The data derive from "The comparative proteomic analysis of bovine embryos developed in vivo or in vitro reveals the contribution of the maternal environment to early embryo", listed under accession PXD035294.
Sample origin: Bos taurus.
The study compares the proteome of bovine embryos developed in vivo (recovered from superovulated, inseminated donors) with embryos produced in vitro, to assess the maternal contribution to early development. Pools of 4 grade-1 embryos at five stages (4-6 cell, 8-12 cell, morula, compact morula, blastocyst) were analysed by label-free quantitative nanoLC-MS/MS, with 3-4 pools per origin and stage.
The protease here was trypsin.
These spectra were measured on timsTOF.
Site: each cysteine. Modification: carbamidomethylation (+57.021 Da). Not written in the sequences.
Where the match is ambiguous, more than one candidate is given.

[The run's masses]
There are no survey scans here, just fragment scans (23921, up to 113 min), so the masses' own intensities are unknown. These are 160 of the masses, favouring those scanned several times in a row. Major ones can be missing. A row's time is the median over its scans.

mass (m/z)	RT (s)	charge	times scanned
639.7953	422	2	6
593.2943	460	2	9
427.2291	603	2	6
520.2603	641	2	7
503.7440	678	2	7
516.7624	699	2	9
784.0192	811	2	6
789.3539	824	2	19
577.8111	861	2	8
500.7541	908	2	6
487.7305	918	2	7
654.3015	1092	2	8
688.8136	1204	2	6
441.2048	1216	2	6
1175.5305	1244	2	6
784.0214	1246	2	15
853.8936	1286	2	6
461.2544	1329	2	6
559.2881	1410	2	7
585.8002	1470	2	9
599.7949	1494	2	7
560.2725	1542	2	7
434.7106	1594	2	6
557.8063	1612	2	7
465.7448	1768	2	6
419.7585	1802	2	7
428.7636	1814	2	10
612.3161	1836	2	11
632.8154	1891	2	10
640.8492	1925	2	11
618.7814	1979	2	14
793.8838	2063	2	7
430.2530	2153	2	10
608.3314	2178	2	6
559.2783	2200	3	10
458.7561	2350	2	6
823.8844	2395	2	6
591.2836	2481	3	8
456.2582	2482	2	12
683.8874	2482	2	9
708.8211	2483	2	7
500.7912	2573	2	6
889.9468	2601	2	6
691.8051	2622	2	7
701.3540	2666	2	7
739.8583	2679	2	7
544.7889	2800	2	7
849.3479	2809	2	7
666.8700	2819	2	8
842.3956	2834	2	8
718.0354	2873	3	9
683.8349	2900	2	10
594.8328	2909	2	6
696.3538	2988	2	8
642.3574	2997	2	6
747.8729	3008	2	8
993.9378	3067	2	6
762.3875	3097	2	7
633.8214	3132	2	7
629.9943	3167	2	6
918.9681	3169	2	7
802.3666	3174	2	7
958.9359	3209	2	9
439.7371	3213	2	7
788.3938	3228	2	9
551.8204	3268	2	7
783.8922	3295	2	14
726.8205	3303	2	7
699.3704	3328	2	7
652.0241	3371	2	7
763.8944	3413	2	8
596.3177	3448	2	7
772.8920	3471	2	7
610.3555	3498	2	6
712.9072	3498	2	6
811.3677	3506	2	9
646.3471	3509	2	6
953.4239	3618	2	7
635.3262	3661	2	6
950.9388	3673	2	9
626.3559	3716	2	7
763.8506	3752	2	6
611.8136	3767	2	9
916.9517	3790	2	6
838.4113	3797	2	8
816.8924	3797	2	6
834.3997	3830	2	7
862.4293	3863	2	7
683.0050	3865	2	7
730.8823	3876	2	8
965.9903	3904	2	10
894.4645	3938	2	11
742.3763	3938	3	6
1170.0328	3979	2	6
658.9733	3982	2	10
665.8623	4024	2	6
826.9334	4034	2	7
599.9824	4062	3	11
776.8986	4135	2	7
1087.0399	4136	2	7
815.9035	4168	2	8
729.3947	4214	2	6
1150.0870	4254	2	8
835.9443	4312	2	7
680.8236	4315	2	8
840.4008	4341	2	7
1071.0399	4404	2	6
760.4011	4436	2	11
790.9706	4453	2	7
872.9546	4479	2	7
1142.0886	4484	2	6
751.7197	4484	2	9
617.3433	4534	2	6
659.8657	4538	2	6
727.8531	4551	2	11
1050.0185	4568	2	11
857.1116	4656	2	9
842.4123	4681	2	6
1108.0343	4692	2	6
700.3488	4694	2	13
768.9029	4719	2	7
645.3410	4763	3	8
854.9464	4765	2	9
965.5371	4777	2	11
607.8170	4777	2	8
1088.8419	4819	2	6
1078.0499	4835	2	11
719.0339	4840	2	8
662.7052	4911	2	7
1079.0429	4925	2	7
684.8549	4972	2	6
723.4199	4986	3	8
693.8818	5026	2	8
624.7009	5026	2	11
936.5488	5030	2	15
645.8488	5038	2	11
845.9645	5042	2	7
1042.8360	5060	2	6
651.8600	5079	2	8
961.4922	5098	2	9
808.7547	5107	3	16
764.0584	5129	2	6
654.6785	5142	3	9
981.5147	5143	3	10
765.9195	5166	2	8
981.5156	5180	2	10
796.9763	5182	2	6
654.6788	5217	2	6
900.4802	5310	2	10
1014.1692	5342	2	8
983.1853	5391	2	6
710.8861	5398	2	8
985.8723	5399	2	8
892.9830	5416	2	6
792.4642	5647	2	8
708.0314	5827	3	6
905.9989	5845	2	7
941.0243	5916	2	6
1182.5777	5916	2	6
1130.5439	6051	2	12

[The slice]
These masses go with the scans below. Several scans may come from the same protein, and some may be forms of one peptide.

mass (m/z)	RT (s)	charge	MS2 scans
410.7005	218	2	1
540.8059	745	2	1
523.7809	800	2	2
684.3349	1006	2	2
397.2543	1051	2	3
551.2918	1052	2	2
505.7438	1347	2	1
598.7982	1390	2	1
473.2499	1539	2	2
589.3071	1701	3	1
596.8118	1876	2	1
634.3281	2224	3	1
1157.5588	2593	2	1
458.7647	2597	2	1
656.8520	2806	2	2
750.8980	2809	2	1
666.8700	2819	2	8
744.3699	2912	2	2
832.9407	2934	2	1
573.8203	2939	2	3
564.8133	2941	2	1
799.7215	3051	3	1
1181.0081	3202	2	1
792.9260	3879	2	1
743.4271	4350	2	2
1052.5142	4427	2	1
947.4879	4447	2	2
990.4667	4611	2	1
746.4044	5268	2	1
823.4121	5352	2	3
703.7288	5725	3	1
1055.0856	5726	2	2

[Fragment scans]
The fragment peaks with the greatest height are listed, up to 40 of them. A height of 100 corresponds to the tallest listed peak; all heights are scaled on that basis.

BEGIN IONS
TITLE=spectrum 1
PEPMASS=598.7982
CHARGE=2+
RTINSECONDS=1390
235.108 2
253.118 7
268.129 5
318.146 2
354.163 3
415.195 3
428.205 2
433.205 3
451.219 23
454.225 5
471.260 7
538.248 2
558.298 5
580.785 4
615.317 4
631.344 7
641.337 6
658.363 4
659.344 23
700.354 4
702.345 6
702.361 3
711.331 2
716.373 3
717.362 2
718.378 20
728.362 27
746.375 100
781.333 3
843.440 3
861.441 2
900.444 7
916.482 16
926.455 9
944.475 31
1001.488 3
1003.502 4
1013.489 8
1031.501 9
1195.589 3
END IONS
Identified fragments: 235.11 [y2-H2O+], 253.12 [y2+], 615.32 [b5+], 702.35 [b6+], 916.48 [a8+], 926.46 [b8-H2O+], 944.48 [b8+], 1013.49 [b9-H2O+], 1031.50 [b9+]
Match: SDWILSNKSF (prob. 90%)

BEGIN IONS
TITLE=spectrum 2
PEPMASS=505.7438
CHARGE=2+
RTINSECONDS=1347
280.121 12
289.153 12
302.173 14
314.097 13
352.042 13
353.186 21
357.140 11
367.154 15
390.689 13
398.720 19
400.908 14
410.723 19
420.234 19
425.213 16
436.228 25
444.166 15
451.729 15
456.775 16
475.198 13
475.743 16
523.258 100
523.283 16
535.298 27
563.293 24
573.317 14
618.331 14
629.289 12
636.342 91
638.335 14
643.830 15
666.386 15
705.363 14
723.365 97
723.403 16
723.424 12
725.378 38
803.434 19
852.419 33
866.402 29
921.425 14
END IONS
Identified fragments: 353.19 [y6-H2O++], 357.14 [b4-H2O+], 436.23 [y3+], 523.26 [y4+], 618.33 [y5-H2O+], 636.34 [y5+], 705.36 [y6-H2O+], 723.37 [y6+], 852.42 [y7+], 921.43 [y8-H2O+]
Match: ASESISFNR (prob. 99%)

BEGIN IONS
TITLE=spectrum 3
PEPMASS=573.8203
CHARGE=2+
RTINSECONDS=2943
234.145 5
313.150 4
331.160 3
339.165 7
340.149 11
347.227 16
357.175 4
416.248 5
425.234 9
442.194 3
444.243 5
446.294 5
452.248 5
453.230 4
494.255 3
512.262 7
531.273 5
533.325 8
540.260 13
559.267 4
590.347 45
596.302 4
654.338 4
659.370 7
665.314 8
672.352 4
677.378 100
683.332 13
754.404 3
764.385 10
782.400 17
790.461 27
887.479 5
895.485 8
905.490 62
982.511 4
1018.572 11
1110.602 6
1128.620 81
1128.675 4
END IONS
Identified fragments: 234.15 [y2+], 331.16 [internal SGSV], 339.17 [b3-H2O+], 340.15 [b3-NH3+], 347.23 [y3+], 357.18 [b3+], 444.24 [y9-H2O++], 446.29 [y4+], 452.25 [b4-H2O+], 453.23 [b4-NH3+], 533.33 [y5+], 540.26 [b5-NH3+], 590.35 [y6+], 596.30 [b6-H2O+], 659.37 [y7-H2O+], 677.38 [y7+], 683.33 [b7-H2O+], 782.40 [b8-H2O+], 790.46 [y8+], 887.48 [y9-H2O+], 895.49 [b9-H2O+], 905.49 [y9+], 982.51 [b10-H2O+], 1018.57 [y10+]
Match: QLDLSGSVLSK (prob. 99%)

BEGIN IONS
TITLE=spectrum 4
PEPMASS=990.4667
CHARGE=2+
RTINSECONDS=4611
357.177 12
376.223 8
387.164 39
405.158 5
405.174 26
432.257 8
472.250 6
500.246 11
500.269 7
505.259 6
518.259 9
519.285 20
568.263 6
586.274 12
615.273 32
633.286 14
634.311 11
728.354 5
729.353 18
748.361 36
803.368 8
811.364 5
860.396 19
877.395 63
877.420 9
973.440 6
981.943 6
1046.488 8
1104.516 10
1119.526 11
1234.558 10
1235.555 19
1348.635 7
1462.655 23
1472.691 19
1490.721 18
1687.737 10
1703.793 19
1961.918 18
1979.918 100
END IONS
Identified fragments: 357.18 [internal QLD], 387.16 [b3-H2O+], 405.17 [b3+], 432.26 [y4+], 500.25 [b4-H2O+], 518.26 [b4+], 519.29 [y5+], 615.27 [b5-H2O+], 633.29 [b5+], 634.31 [y6+], 728.35 [b6-H2O+], 729.35 [b6-NH3+], 748.36 [y7+], 877.40 [y8+], 973.44 [y9-NH3+], 981.94 [parent-NH3++], 1119.53 [y10+], 1234.56 [y11+], 1462.66 [y13+], 1703.79 [y15+], 1979.92 [parent+]
Match: EFQLDLDEIENDSGTVR (prob. 99%)

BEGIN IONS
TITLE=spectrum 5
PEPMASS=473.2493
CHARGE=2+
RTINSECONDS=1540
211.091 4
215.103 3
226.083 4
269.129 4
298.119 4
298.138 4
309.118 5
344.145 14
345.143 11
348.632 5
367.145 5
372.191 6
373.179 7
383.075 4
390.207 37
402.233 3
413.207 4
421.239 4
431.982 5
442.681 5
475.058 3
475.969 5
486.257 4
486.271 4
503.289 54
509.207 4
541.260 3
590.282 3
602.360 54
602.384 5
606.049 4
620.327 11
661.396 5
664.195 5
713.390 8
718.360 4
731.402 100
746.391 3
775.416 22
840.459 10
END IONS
Identified fragments: 215.10 [b2+], 344.15 [b3+], 373.18 [y3-NH3+], 390.21 [y3+], 486.27 [y4-NH3+], 503.29 [y4+], 602.36 [y5+], 713.39 [y6-H2O+], 731.40 [y6+]
Match: DVEVLSQR (prob. 99%)

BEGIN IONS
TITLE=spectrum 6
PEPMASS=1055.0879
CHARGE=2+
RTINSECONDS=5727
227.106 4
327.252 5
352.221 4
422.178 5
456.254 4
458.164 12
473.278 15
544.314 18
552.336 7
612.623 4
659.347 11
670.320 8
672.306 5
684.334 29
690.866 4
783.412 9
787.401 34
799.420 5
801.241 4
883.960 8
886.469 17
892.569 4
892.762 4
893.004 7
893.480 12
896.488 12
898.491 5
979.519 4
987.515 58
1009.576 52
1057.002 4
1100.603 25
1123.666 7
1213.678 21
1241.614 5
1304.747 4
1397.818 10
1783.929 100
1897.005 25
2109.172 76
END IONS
Identified fragments: 456.25 [y4-NH3+], 473.28 [y4+], 544.31 [y5+], 552.34 [b5+], 659.35 [y6+], 684.33 [internal PECALL], 783.41 [b7+], 787.40 [y7+], 883.96 [y16-NH3++], 886.47 [y8+], 896.49 [b8+], 987.52 [y9+], 1009.58 [b9+], 1100.60 [y10+], 1213.68 [y11+], 1304.75 [b12-H2O+], 1397.82 [y13+], 1783.93 [y16+], 1897.01 [y17+], 2109.17 [parent+]
Match: VLLPECALLLTVQDAGLQR (prob. 99%)

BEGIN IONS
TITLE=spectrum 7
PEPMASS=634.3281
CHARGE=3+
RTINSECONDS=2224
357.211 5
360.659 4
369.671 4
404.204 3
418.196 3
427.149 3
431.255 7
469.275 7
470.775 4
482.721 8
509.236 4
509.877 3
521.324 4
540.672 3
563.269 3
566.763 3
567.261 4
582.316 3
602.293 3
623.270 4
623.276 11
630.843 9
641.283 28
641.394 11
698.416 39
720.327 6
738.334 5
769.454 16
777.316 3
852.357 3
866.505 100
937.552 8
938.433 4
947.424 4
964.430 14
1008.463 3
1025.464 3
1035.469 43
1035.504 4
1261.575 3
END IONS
Identified fragments: 357.21 [y3-NH3+], 369.67 [b7++], 418.20 [b8++], 431.26 [y4+], 469.28 [y10++], 482.72 [b9++], 509.24 [b10-H2O++], 566.76 [b11++], 582.32 [y12++], 602.29 [b12++], 623.28 [b6-H2O+], 630.84 [y13++], 641.28 [b6+], 641.39 [y6+], 698.42 [y7+], 720.33 [b7-H2O+], 738.33 [b7+], 769.45 [y8+], 866.51 [y9+], 937.55 [y10+], 964.43 [b9+], 1035.47 [b10+]
Match: LTHSDSPPEAPAGPLGQVK (prob. 99%)

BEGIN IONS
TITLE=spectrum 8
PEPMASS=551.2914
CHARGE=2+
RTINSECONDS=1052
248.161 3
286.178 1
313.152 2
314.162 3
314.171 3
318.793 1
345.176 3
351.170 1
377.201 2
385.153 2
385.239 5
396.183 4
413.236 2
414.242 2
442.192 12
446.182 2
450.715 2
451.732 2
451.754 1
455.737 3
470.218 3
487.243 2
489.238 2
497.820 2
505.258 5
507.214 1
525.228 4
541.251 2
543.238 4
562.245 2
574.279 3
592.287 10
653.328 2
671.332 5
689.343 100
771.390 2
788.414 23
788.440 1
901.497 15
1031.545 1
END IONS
Identified fragments: 248.16 [y2+], 286.18 [a3+], 313.15 [internal PSQ], 314.17 [b3+], 345.18 [y6++], 377.20 [y3+], 413.24 [b4+], 442.19 [internal PSQE], 487.24 [y4-H2O+], 505.26 [y4+], 543.24 [internal PSQET], 574.28 [y5-H2O+], 592.29 [y5+], 671.33 [y6-H2O+], 689.34 [y6+], 771.39 [y7-NH3+], 788.41 [y7+], 901.50 [y8+]
Match: AELVPSQETK (prob. 99%)

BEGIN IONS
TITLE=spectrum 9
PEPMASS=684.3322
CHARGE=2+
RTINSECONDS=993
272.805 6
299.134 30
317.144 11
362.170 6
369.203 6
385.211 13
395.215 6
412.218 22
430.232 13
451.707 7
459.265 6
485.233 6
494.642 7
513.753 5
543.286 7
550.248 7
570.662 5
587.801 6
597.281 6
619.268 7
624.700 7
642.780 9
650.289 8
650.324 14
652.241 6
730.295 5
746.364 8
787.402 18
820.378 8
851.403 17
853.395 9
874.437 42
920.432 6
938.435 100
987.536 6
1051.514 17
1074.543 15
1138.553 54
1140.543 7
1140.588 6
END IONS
Identified fragments: 299.13 [b3-H2O+], 317.14 [b3+], 412.22 [b4-H2O+], 430.23 [b4+], 650.32 [y5+], 746.36 [y6-H2O+], 787.40 [y7-CH4SO+], 851.40 [y7+], 874.44 [y8-CH4SO+], 920.43 [y8-H2O+], 938.44 [y8+], 1051.51 [y9+], 1138.55 [y10+]
Match: TQSISSNTNM[+15.9949]LR (prob. 90%)

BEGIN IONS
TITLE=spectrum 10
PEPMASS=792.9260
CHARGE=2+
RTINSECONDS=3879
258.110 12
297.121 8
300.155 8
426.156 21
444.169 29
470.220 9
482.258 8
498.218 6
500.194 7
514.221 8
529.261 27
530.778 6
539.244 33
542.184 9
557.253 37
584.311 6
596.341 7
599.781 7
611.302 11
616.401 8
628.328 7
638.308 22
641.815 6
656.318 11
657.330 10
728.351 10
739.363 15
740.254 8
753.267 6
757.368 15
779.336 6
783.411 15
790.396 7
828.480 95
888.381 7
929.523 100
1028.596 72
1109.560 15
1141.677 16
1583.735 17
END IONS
Identified fragments: 258.11 [b3+], 297.12 [b4-H2O+], 300.16 [internal GEL], 426.16 [b5-H2O+], 444.17 [b5+], 470.22 [internal PDASV], 529.26 [a6+], 539.24 [b6-H2O+], 557.25 [b6+], 616.40 [y6+], 628.33 [a7+], 638.31 [b7-H2O+], 656.32 [b7+], 739.36 [b8-H2O+], 757.37 [b8+], 828.48 [y8+], 929.52 [y9+], 1028.60 [y10+], 1141.68 [y11+]
Match: EGAGELVTPDASVLVK (prob. 90%)

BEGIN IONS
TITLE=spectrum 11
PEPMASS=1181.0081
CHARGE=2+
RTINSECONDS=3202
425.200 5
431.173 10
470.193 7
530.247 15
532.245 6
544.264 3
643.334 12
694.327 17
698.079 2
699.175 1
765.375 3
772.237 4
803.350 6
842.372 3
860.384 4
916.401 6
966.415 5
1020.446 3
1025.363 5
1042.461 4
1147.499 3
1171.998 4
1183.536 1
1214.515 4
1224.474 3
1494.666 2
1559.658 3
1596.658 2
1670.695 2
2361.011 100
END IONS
Identified fragments: 431.17 [b4+], 530.25 [b5+], 643.33 [b6+], 694.33 [y5+], 765.38 [y6+], 803.35 [b7+], 842.37 [b8-H2O+], 860.38 [b8+], 916.40 [y16++], 1147.50 [b11+], 1172.00 [parent-H2O++], 1214.52 [y10+], 1494.67 [y14-CH4SO+], 1596.66 [b15+], 2361.01 [parent+]
Match: DSEVVLCGGTESM[+15.9949]SQAPYCVR (prob. 90%)

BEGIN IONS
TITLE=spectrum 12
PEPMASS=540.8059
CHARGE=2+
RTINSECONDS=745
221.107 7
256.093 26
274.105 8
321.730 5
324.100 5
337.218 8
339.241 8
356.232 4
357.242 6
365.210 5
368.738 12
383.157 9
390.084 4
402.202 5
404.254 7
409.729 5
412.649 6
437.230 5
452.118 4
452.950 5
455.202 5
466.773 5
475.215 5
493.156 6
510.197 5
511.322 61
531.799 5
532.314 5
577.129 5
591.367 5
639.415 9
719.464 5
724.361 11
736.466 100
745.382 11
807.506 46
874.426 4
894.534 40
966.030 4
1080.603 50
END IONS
Identified fragments: 256.09 [b3-H2O+], 274.11 [b3+], 368.74 [y7++], 402.20 [b9-H2O++], 404.25 [y8++], 511.32 [y5+], 531.80 [parent-H2O++], 639.42 [y6+], 724.36 [b8+], 736.47 [y7+], 807.51 [y8+], 894.53 [y9+], 1080.60 [parent+]
Match: DASAPKPGPLK (prob. 99%)

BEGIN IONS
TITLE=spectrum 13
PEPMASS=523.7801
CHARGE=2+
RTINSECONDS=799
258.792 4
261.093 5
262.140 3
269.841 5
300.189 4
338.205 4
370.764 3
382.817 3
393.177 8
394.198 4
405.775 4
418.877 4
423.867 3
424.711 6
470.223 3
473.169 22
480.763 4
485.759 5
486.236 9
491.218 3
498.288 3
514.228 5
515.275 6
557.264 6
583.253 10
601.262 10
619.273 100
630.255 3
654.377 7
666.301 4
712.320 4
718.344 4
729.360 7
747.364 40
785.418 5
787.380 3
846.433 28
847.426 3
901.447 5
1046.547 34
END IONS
Identified fragments: 262.14 [y2+], 300.19 [b3+], 393.18 [y3+], 473.17 [internal PEMD], 486.24 [internal KPEM], 601.26 [y5-H2O+], 619.27 [y5+], 654.38 [b6+], 729.36 [y6-H2O+], 747.36 [y6+], 785.42 [b7+], 846.43 [y7+], 1046.55 [parent+]
Match: SLVKPEMDK (prob. 99%)

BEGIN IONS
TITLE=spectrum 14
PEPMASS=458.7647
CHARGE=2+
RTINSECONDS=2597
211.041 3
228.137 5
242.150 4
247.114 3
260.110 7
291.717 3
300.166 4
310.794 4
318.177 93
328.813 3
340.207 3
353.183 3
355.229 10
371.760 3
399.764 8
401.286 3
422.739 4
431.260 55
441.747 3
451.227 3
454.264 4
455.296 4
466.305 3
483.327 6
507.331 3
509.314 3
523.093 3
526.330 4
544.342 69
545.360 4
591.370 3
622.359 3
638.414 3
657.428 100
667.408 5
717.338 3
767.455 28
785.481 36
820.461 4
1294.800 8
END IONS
Identified fragments: 242.15 [internal QL], 260.11 [b2+], 300.17 [y4-H2O+], 318.18 [y4+], 431.26 [y5+], 544.34 [y6+], 657.43 [y7+], 785.48 [y8+]
Match: MQLLLGGGK (prob. 99%)

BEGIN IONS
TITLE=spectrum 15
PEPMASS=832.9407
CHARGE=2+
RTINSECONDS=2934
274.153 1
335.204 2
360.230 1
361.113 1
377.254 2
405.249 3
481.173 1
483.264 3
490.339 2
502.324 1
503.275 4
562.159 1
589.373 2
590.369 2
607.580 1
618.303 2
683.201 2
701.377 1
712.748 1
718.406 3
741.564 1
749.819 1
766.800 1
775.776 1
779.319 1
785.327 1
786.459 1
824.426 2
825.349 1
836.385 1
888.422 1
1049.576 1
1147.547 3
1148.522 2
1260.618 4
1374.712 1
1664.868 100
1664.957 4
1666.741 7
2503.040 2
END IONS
Identified fragments: 274.15 [b2-H2O+], 377.25 [a3+], 405.25 [b3+], 503.28 [y5+], 589.37 [b5+], 618.30 [y6+], 701.38 [b6-NH3+], 718.41 [b6+], 824.43 [parent-NH3++], 1147.55 [y11+], 1260.62 [y12+]
Match: KYLLAEISEDSAPTK (prob. 90%)

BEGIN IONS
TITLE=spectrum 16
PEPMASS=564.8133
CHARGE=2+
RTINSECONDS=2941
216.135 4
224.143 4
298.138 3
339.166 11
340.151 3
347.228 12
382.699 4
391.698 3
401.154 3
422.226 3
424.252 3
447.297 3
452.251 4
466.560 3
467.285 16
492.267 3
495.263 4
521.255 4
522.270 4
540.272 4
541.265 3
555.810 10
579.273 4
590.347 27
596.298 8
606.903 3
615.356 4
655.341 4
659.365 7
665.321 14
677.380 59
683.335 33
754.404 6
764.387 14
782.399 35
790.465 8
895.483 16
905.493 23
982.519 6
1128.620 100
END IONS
Identified fragments: -
Match: unassigned

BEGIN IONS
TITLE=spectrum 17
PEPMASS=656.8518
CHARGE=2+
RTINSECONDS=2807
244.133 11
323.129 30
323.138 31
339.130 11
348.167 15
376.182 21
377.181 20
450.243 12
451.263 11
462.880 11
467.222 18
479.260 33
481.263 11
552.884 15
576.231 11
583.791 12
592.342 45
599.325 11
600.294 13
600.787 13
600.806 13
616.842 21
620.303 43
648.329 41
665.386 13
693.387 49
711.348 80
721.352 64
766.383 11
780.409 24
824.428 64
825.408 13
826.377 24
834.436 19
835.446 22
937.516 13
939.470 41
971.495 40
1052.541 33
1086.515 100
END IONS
Identified fragments: 376.18 [y3+], 451.26 [a4+], 467.22 [internal DHLT], 479.26 [b4+], 583.79 [b10++], 592.34 [b5+], 620.30 [y5+], 648.33 [parent-NH3++], 693.39 [b6+], 721.35 [y6+], 824.43 [b7+], 834.44 [y7+], 937.52 [b8+], 971.50 [y8+], 1052.54 [b9+], 1086.52 [y9+]
Match: ILDHLTMIDNK (prob. 99%)

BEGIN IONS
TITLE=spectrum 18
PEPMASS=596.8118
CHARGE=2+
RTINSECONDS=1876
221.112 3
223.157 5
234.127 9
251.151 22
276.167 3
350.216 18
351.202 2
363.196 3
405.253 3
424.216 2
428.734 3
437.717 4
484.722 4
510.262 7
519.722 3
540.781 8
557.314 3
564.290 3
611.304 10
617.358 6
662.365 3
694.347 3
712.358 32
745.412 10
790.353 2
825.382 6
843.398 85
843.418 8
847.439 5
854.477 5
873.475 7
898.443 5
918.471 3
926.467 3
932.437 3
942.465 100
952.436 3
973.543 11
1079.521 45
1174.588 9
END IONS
Identified fragments: 251.15 [b2+], 276.17 [y2+], 350.22 [b3+], 363.20 [y3+], 510.26 [y4+], 564.29 [b5-H2O+], 611.30 [y5+], 694.35 [y6-H2O+], 712.36 [y6+], 825.38 [y7-H2O+], 843.40 [y7+], 942.47 [y8+], 1079.52 [y9+]
Match: IHVMTTFSTR (prob. 99%)

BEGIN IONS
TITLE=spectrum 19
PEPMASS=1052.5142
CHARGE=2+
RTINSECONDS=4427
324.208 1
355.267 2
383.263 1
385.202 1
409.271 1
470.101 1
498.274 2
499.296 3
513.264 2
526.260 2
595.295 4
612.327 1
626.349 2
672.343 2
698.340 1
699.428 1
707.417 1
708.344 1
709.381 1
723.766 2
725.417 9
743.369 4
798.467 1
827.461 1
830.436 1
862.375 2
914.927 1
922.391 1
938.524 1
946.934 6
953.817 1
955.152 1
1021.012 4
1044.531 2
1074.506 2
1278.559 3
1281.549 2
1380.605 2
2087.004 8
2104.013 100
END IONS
Identified fragments: 355.27 [a4+], 383.26 [b4+], 626.35 [b6+], 725.42 [b7+], 743.37 [y7+], 1074.51 [y10+], 1278.56 [y12+], 2104.01 [parent+]
Match: IVGLDQVTGM[+15.9949]TETAFGSAYK (prob. 90%)

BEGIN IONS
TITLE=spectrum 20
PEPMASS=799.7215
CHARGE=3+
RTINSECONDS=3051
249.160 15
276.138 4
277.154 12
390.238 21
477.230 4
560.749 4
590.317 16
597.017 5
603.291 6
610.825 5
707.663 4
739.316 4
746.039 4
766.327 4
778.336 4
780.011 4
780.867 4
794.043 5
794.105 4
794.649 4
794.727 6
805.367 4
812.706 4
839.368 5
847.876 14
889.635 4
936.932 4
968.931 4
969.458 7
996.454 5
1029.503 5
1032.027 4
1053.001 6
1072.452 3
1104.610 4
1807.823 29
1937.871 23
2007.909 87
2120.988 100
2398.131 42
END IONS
Identified fragments: 249.16 [a2+], 276.14 [y2-H2O+], 277.15 [b2+], 390.24 [b3+], 590.32 [b5+], 603.29 [y11++], 778.34 [y7+], 794.04 [parent-NH3+++], 839.37 [y16-NH3++], 847.88 [y16++], 968.93 [y18++], 1807.82 [y17+], 2007.91 [y19+], 2120.99 [y20+]
Match: YLLAEISEDSAPTKTDQGPSM[+15.9949]K (prob. 90%)

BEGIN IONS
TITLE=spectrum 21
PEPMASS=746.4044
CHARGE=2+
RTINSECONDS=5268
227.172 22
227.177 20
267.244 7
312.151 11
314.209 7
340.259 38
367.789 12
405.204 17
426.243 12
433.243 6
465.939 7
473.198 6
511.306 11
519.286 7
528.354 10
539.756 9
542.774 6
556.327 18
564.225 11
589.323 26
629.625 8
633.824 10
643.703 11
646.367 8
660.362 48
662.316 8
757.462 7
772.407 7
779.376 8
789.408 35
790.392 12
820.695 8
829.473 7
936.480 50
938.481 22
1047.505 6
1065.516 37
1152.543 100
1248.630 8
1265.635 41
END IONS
Identified fragments: 227.18 [b2+], 314.21 [internal LLS], 340.26 [b3+], 405.20 [y3+], 556.33 [b5+], 589.32 [y5+], 660.36 [y6+], 789.41 [y7+], 936.48 [y8+], 1047.51 [y9-H2O+], 1065.52 [y9+], 1152.54 [y10+], 1248.63 [y11-NH3+], 1265.64 [y11+]
Match: LLLSEFEAALTER (prob. 99%)

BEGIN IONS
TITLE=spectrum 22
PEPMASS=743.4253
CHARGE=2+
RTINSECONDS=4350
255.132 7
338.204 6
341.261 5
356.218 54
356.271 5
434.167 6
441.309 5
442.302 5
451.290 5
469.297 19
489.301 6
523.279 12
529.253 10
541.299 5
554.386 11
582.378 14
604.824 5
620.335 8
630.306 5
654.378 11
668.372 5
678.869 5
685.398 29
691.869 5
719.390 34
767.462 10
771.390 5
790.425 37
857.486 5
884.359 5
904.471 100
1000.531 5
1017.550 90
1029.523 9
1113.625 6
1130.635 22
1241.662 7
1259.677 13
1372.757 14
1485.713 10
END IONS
Identified fragments: 338.20 [b3-H2O+], 356.22 [b3+], 451.29 [b4-H2O+], 469.30 [b4+], 489.30 [y4+], 554.39 [a5+], 582.38 [b5+], 719.39 [y6+], 767.46 [b7+], 790.43 [y7+], 904.47 [y8+], 1000.53 [y9-NH3+], 1017.55 [y9+], 1130.64 [y10+], 1241.66 [y11-H2O+], 1259.68 [y11+], 1372.76 [y12+]
Match: IIELLNATELTQK (prob. 99%)

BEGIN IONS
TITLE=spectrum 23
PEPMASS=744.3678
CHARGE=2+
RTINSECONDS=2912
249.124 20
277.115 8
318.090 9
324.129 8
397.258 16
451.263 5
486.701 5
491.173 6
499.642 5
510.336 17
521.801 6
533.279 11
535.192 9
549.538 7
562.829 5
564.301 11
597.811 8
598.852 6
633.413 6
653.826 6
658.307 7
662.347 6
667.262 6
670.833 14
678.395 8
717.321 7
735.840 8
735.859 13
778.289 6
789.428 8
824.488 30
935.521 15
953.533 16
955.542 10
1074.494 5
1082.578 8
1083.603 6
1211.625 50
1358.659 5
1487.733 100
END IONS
Identified fragments: 249.12 [a2+], 277.12 [b2+], 397.26 [y3+], 451.26 [internal SLLH], 510.34 [y4+], 533.28 [y9-NH3++], 535.19 [b4+], 597.81 [y10-NH3++], 670.83 [y11++], 735.86 [parent-NH3++], 778.29 [b6+], 824.49 [y7+], 935.52 [y8-H2O+], 953.53 [y8+], 1082.58 [y9+], 1211.63 [y10+], 1487.73 [parent+]
Match: FEEEENSLLHLK (prob. 99%)

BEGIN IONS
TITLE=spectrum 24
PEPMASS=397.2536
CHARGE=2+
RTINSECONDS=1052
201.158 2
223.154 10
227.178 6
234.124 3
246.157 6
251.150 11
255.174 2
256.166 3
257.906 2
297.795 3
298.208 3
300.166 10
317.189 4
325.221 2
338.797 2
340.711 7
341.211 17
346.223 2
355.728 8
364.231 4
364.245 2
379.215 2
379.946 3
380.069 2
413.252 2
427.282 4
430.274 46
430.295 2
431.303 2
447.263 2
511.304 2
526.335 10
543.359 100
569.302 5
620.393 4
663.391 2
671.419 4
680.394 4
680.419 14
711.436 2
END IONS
Identified fragments: 223.15 [a2+], 246.16 [y2+], 251.15 [b2+], 256.17 [internal LAA], 298.21 [internal LLA], 300.17 [y3-NH3+], 317.19 [y3+], 340.71 [y6++], 346.22 [b3-H2O+], 364.23 [b3+], 413.25 [y4-NH3+], 430.27 [y4+], 526.34 [y5-NH3+], 543.36 [y5+], 663.39 [y6-NH3+], 680.42 [y6+]
Match: IHLLAAR (prob. 99%)

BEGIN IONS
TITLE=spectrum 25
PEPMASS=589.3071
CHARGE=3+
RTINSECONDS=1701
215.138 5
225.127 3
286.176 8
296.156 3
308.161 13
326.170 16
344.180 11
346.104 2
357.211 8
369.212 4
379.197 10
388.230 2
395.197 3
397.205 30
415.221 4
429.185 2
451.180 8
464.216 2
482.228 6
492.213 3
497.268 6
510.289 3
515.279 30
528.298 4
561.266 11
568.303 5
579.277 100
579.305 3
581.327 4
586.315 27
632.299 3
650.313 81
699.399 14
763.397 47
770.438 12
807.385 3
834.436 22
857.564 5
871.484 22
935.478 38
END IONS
Identified fragments: -
Match: no peptide assigned
Some peaks fit a peptide that may have been co-isolated: EITALAPSTM[+15.9949]K, 2+, precursor 589.31. Ions: 344.18 [b3+], 395.20 [y3+], 415.22 [b4+], 482.23 [y4+], 579.28 [y5+], 650.31 [y6+], 763.40 [y7+], 834.44 [y8+]

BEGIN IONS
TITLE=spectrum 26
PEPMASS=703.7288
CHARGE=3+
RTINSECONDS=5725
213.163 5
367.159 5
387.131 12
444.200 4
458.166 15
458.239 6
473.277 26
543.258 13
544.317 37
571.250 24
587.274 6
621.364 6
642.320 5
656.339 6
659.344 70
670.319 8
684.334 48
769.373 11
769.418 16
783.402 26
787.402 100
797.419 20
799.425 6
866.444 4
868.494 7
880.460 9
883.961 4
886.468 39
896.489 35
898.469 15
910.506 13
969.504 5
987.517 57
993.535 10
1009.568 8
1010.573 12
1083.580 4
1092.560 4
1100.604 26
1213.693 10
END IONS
Same neutral mass as scan 6, at another charge and at about the same time. Shared peaks include that scan's y4+, y5+, y6+, y7+, y8+, y9+, y10+ and y11+.
Identified fragments: 213.16 [b2+], 387.13 [internal PEC], 458.17 [internal PECA], 458.24 [internal CALL], 473.28 [y4+], 544.32 [y5+], 571.25 [internal PECAL], 642.32 [y6-NH3+], 659.34 [y6+], 684.33 [internal PECALL], 783.40 [b7+], 787.40 [y7+], 868.49 [a8+], 883.96 [y16-NH3++], 886.47 [y8+], 896.49 [b8+], 969.50 [y9-H2O+], 987.52 [y9+], 1009.57 [b9+], 1083.58 [y10-NH3+], 1100.60 [y10+], 1213.69 [y11+]
Match: VLLPECALLLTVQDAGLQR (prob. 99%)

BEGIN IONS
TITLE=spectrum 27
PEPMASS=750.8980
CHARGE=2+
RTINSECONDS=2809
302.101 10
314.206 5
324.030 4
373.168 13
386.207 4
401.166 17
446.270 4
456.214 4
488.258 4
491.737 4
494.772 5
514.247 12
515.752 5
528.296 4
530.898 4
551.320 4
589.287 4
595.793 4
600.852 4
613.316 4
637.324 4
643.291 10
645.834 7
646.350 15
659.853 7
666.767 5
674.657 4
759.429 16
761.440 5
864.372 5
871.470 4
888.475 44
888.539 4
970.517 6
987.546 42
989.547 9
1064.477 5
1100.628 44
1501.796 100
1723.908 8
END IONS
Identified fragments: 302.10 [b3+], 373.17 [a4+], 401.17 [b4+], 446.27 [y4+], 514.25 [b5+], 613.32 [b6+], 646.35 [y6+], 759.43 [y7+], 888.48 [y8+], 970.52 [y9-NH3+], 987.55 [y9+], 1100.63 [y10+]
Match: GDEVLVELAENGKK (prob. 99%)

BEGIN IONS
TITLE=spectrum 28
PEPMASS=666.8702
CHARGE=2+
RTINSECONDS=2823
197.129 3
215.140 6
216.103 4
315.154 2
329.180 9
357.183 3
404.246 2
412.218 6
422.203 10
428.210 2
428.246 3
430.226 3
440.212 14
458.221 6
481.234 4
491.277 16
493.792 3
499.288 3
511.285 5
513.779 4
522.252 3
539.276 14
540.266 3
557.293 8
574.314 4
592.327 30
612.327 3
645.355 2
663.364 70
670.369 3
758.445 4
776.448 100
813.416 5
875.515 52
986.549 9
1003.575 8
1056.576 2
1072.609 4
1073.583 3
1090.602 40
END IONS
Identified fragments: 215.14 [a2+], 329.18 [internal ISQ], 404.25 [y4+], 428.25 [internal ISQV], 430.23 [a4+], 440.21 [b4-H2O+], 458.22 [b4+], 491.28 [y5+], 539.28 [b5-H2O+], 540.27 [b5-NH3+], 557.29 [b5+], 574.31 [y6-H2O+], 592.33 [y6+], 645.36 [y7-H2O+], 663.36 [y7+], 670.37 [b6+], 758.45 [y8-H2O+], 776.45 [y8+], 875.52 [y9+], 986.55 [y10-NH3+], 1003.58 [y10+], 1073.58 [y11-NH3+], 1090.60 [y11+]
Match: EISQVLATSGSLK (prob. 99%)

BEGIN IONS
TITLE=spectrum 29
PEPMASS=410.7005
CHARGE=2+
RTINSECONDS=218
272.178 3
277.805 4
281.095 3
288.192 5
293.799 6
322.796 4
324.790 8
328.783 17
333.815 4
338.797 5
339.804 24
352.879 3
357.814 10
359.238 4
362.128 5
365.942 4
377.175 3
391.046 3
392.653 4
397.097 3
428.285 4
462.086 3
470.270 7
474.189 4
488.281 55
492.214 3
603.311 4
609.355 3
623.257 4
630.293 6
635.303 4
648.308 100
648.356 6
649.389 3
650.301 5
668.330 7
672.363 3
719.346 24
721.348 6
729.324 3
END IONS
Identified fragments: 359.24 [y3+], 470.27 [y4-H2O+], 488.28 [y4+], 630.29 [y5-H2O+], 648.31 [y5+], 719.35 [y6+]
Match: TACEALR (prob. 99%)

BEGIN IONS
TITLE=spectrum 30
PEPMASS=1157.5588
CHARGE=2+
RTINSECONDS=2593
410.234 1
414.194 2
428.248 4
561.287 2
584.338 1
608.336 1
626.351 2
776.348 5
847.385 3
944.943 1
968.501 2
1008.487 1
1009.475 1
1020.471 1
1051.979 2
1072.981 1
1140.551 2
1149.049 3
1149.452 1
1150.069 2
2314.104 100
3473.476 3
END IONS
Identified fragments: 410.23 [b4-H2O+], 428.25 [b4+], 608.34 [b6-H2O+], 626.35 [b6+], 776.35 [y6+], 847.39 [y7+], 968.50 [b10+], 1008.49 [b11-NH3+], 1149.05 [parent-NH3++], 2314.10 [parent+]
Match: VLSQPTPSSAGEAELATDQQER (prob. 60%)

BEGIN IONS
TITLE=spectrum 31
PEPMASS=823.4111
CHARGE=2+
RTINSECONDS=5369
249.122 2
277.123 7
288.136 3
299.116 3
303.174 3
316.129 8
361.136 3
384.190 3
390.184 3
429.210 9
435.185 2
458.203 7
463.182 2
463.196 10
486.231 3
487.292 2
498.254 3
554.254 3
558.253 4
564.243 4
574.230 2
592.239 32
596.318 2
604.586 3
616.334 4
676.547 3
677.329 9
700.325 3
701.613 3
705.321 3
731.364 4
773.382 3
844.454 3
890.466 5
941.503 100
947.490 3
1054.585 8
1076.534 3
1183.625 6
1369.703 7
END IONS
Identified fragments: 249.12 [a2+], 277.12 [b2+], 303.17 [y2+], 316.13 [internal EW], 429.21 [internal WEL], 463.20 [b3+], 487.29 [y4+], 558.25 [internal EWEL], 564.24 [a4+], 574.23 [b4-H2O+], 592.24 [b4+], 616.33 [y5+], 677.33 [a5+], 705.32 [b5+], 731.36 [y6+], 844.45 [y7+], 941.50 [y8+], 1054.59 [y9+], 1183.63 [y10+], 1369.70 [y11+]
Match: FEWELPLDEALQR (prob. 99%)

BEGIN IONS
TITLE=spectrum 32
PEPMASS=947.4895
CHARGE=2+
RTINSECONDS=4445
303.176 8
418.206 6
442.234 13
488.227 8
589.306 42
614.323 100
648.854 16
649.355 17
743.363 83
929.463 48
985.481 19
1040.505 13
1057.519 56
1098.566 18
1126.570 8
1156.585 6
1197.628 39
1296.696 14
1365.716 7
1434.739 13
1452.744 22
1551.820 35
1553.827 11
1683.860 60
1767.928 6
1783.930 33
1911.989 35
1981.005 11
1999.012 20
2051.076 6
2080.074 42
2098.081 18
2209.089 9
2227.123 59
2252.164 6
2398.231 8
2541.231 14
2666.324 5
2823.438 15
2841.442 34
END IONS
Identified fragments: -
Match: unknown
Some peaks fit a peptide that may have been co-isolated: DRAVFPQNGLVVSSVDVQSVEPVDQR, 3+, precursor 947.49. Ions: 303.18 [y2+], 418.21 [y3+], 589.31 [b5+], 614.32 [y5+], 743.36 [y6+], 929.46 [y8+], 985.48 [b9+], 1098.57 [b10+], 1783.93 [b17+], 1911.99 [b18+], 1999.01 [b19+], 2098.08 [b20+], 2227.12 [b21+], 2252.16 [y21+]

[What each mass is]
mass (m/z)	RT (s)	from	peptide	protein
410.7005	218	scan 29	TACEALR	NLRP5
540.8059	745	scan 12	DASAPKPGPLK	CKAP5
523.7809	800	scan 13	SLVKPEMDK	NASP
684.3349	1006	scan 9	TQSISSNTNM[+15.9949]LR	CKAP5
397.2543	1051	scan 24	IHLLAAR	ESYT1
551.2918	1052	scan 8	AELVPSQETK	NASP
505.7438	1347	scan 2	ASESISFNR	SPG7
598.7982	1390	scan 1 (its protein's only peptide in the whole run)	SDWILSNKSF	SLC4A1AP (rests on one peptide)
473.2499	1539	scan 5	DVEVLSQR	MYH10
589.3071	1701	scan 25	unlabelled	-
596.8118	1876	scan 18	IHVMTTFSTR	NLRP5
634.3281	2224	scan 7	LTHSDSPPEAPAGPLGQVK	ESYT1
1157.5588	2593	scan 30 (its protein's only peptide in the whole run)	VLSQPTPSSAGEAELATDQQER (uncertain)	HSPBP1, if the peptide is right (rests on one peptide)
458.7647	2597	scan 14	MQLLLGGGK	NLRP5
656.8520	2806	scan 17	ILDHLTMIDNK	CKAP5
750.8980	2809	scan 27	GDEVLVELAENGKK	MYH10
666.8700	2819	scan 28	EISQVLATSGSLK	NLRP5
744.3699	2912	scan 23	FEEEENSLLHLK	PON2
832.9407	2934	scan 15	KYLLAEISEDSAPTK	NLRP5
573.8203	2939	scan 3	QLDLSGSVLSK	NLRP5
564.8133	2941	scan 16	unlabelled	-
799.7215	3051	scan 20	YLLAEISEDSAPTKTDQGPSM[+15.9949]K	NLRP5
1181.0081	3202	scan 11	DSEVVLCGGTESM[+15.9949]SQAPYCVR	ACAA2
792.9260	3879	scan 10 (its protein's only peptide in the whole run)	EGAGELVTPDASVLVK	FKBP6 (rests on one peptide)
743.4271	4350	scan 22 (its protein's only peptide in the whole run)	IIELLNATELTQK	STAT1 (rests on one peptide)
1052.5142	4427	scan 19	IVGLDQVTGM[+15.9949]TETAFGSAYK	MYH10
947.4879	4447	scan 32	unlabelled	-
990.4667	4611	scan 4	EFQLDLDEIENDSGTVR	CKAP5
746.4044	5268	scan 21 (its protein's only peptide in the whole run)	LLLSEFEAALTER	CCDC127 (rests on one peptide)
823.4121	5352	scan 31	FEWELPLDEALQR	ESYT1
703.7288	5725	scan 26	VLLPECALLLTVQDAGLQR	NLRP5
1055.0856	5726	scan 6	VLLPECALLLTVQDAGLQR	NLRP5

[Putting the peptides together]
- Scans 3, 6, 14, 15, 18, 20, 26, 28 and 29: 8 peptides of NACHT, LRR and PYD domains-containing protein 5 (NLRP5, Q647I9). These scans cover residues 97-119, 136-145, 299-317, 339-347, 684-694, 755-761 and 784-796 of its 1098 residues.
- Scans 4, 9, 12 and 17: 4 peptides of Cytoskeleton-associated protein 5 (CKAP5, A0AAA9T894). These scans cover residues 534-544, 1442-1453, 1483-1499 and 1775-1785 of its 2031 residues.
- Scans 5, 19 and 27: 3 peptides of Myosin-10 (MYH10, Q27991). These scans cover residues 55-68, 625-644 and 1400-1407 of its 1976 residues.
- Scans 7, 24 and 31: 3 peptides of Extended synaptotagmin-1 (ESYT1, A0JN43). These scans cover residues 337-343, 960-978 and 1043-1055 of its 1106 residues.
- Scans 8 and 13: 2 peptides of Nuclear autoantigenic sperm protein (NASP, Q2T9P4). These scans cover residues 164-172 and 406-415 of its 777 residues.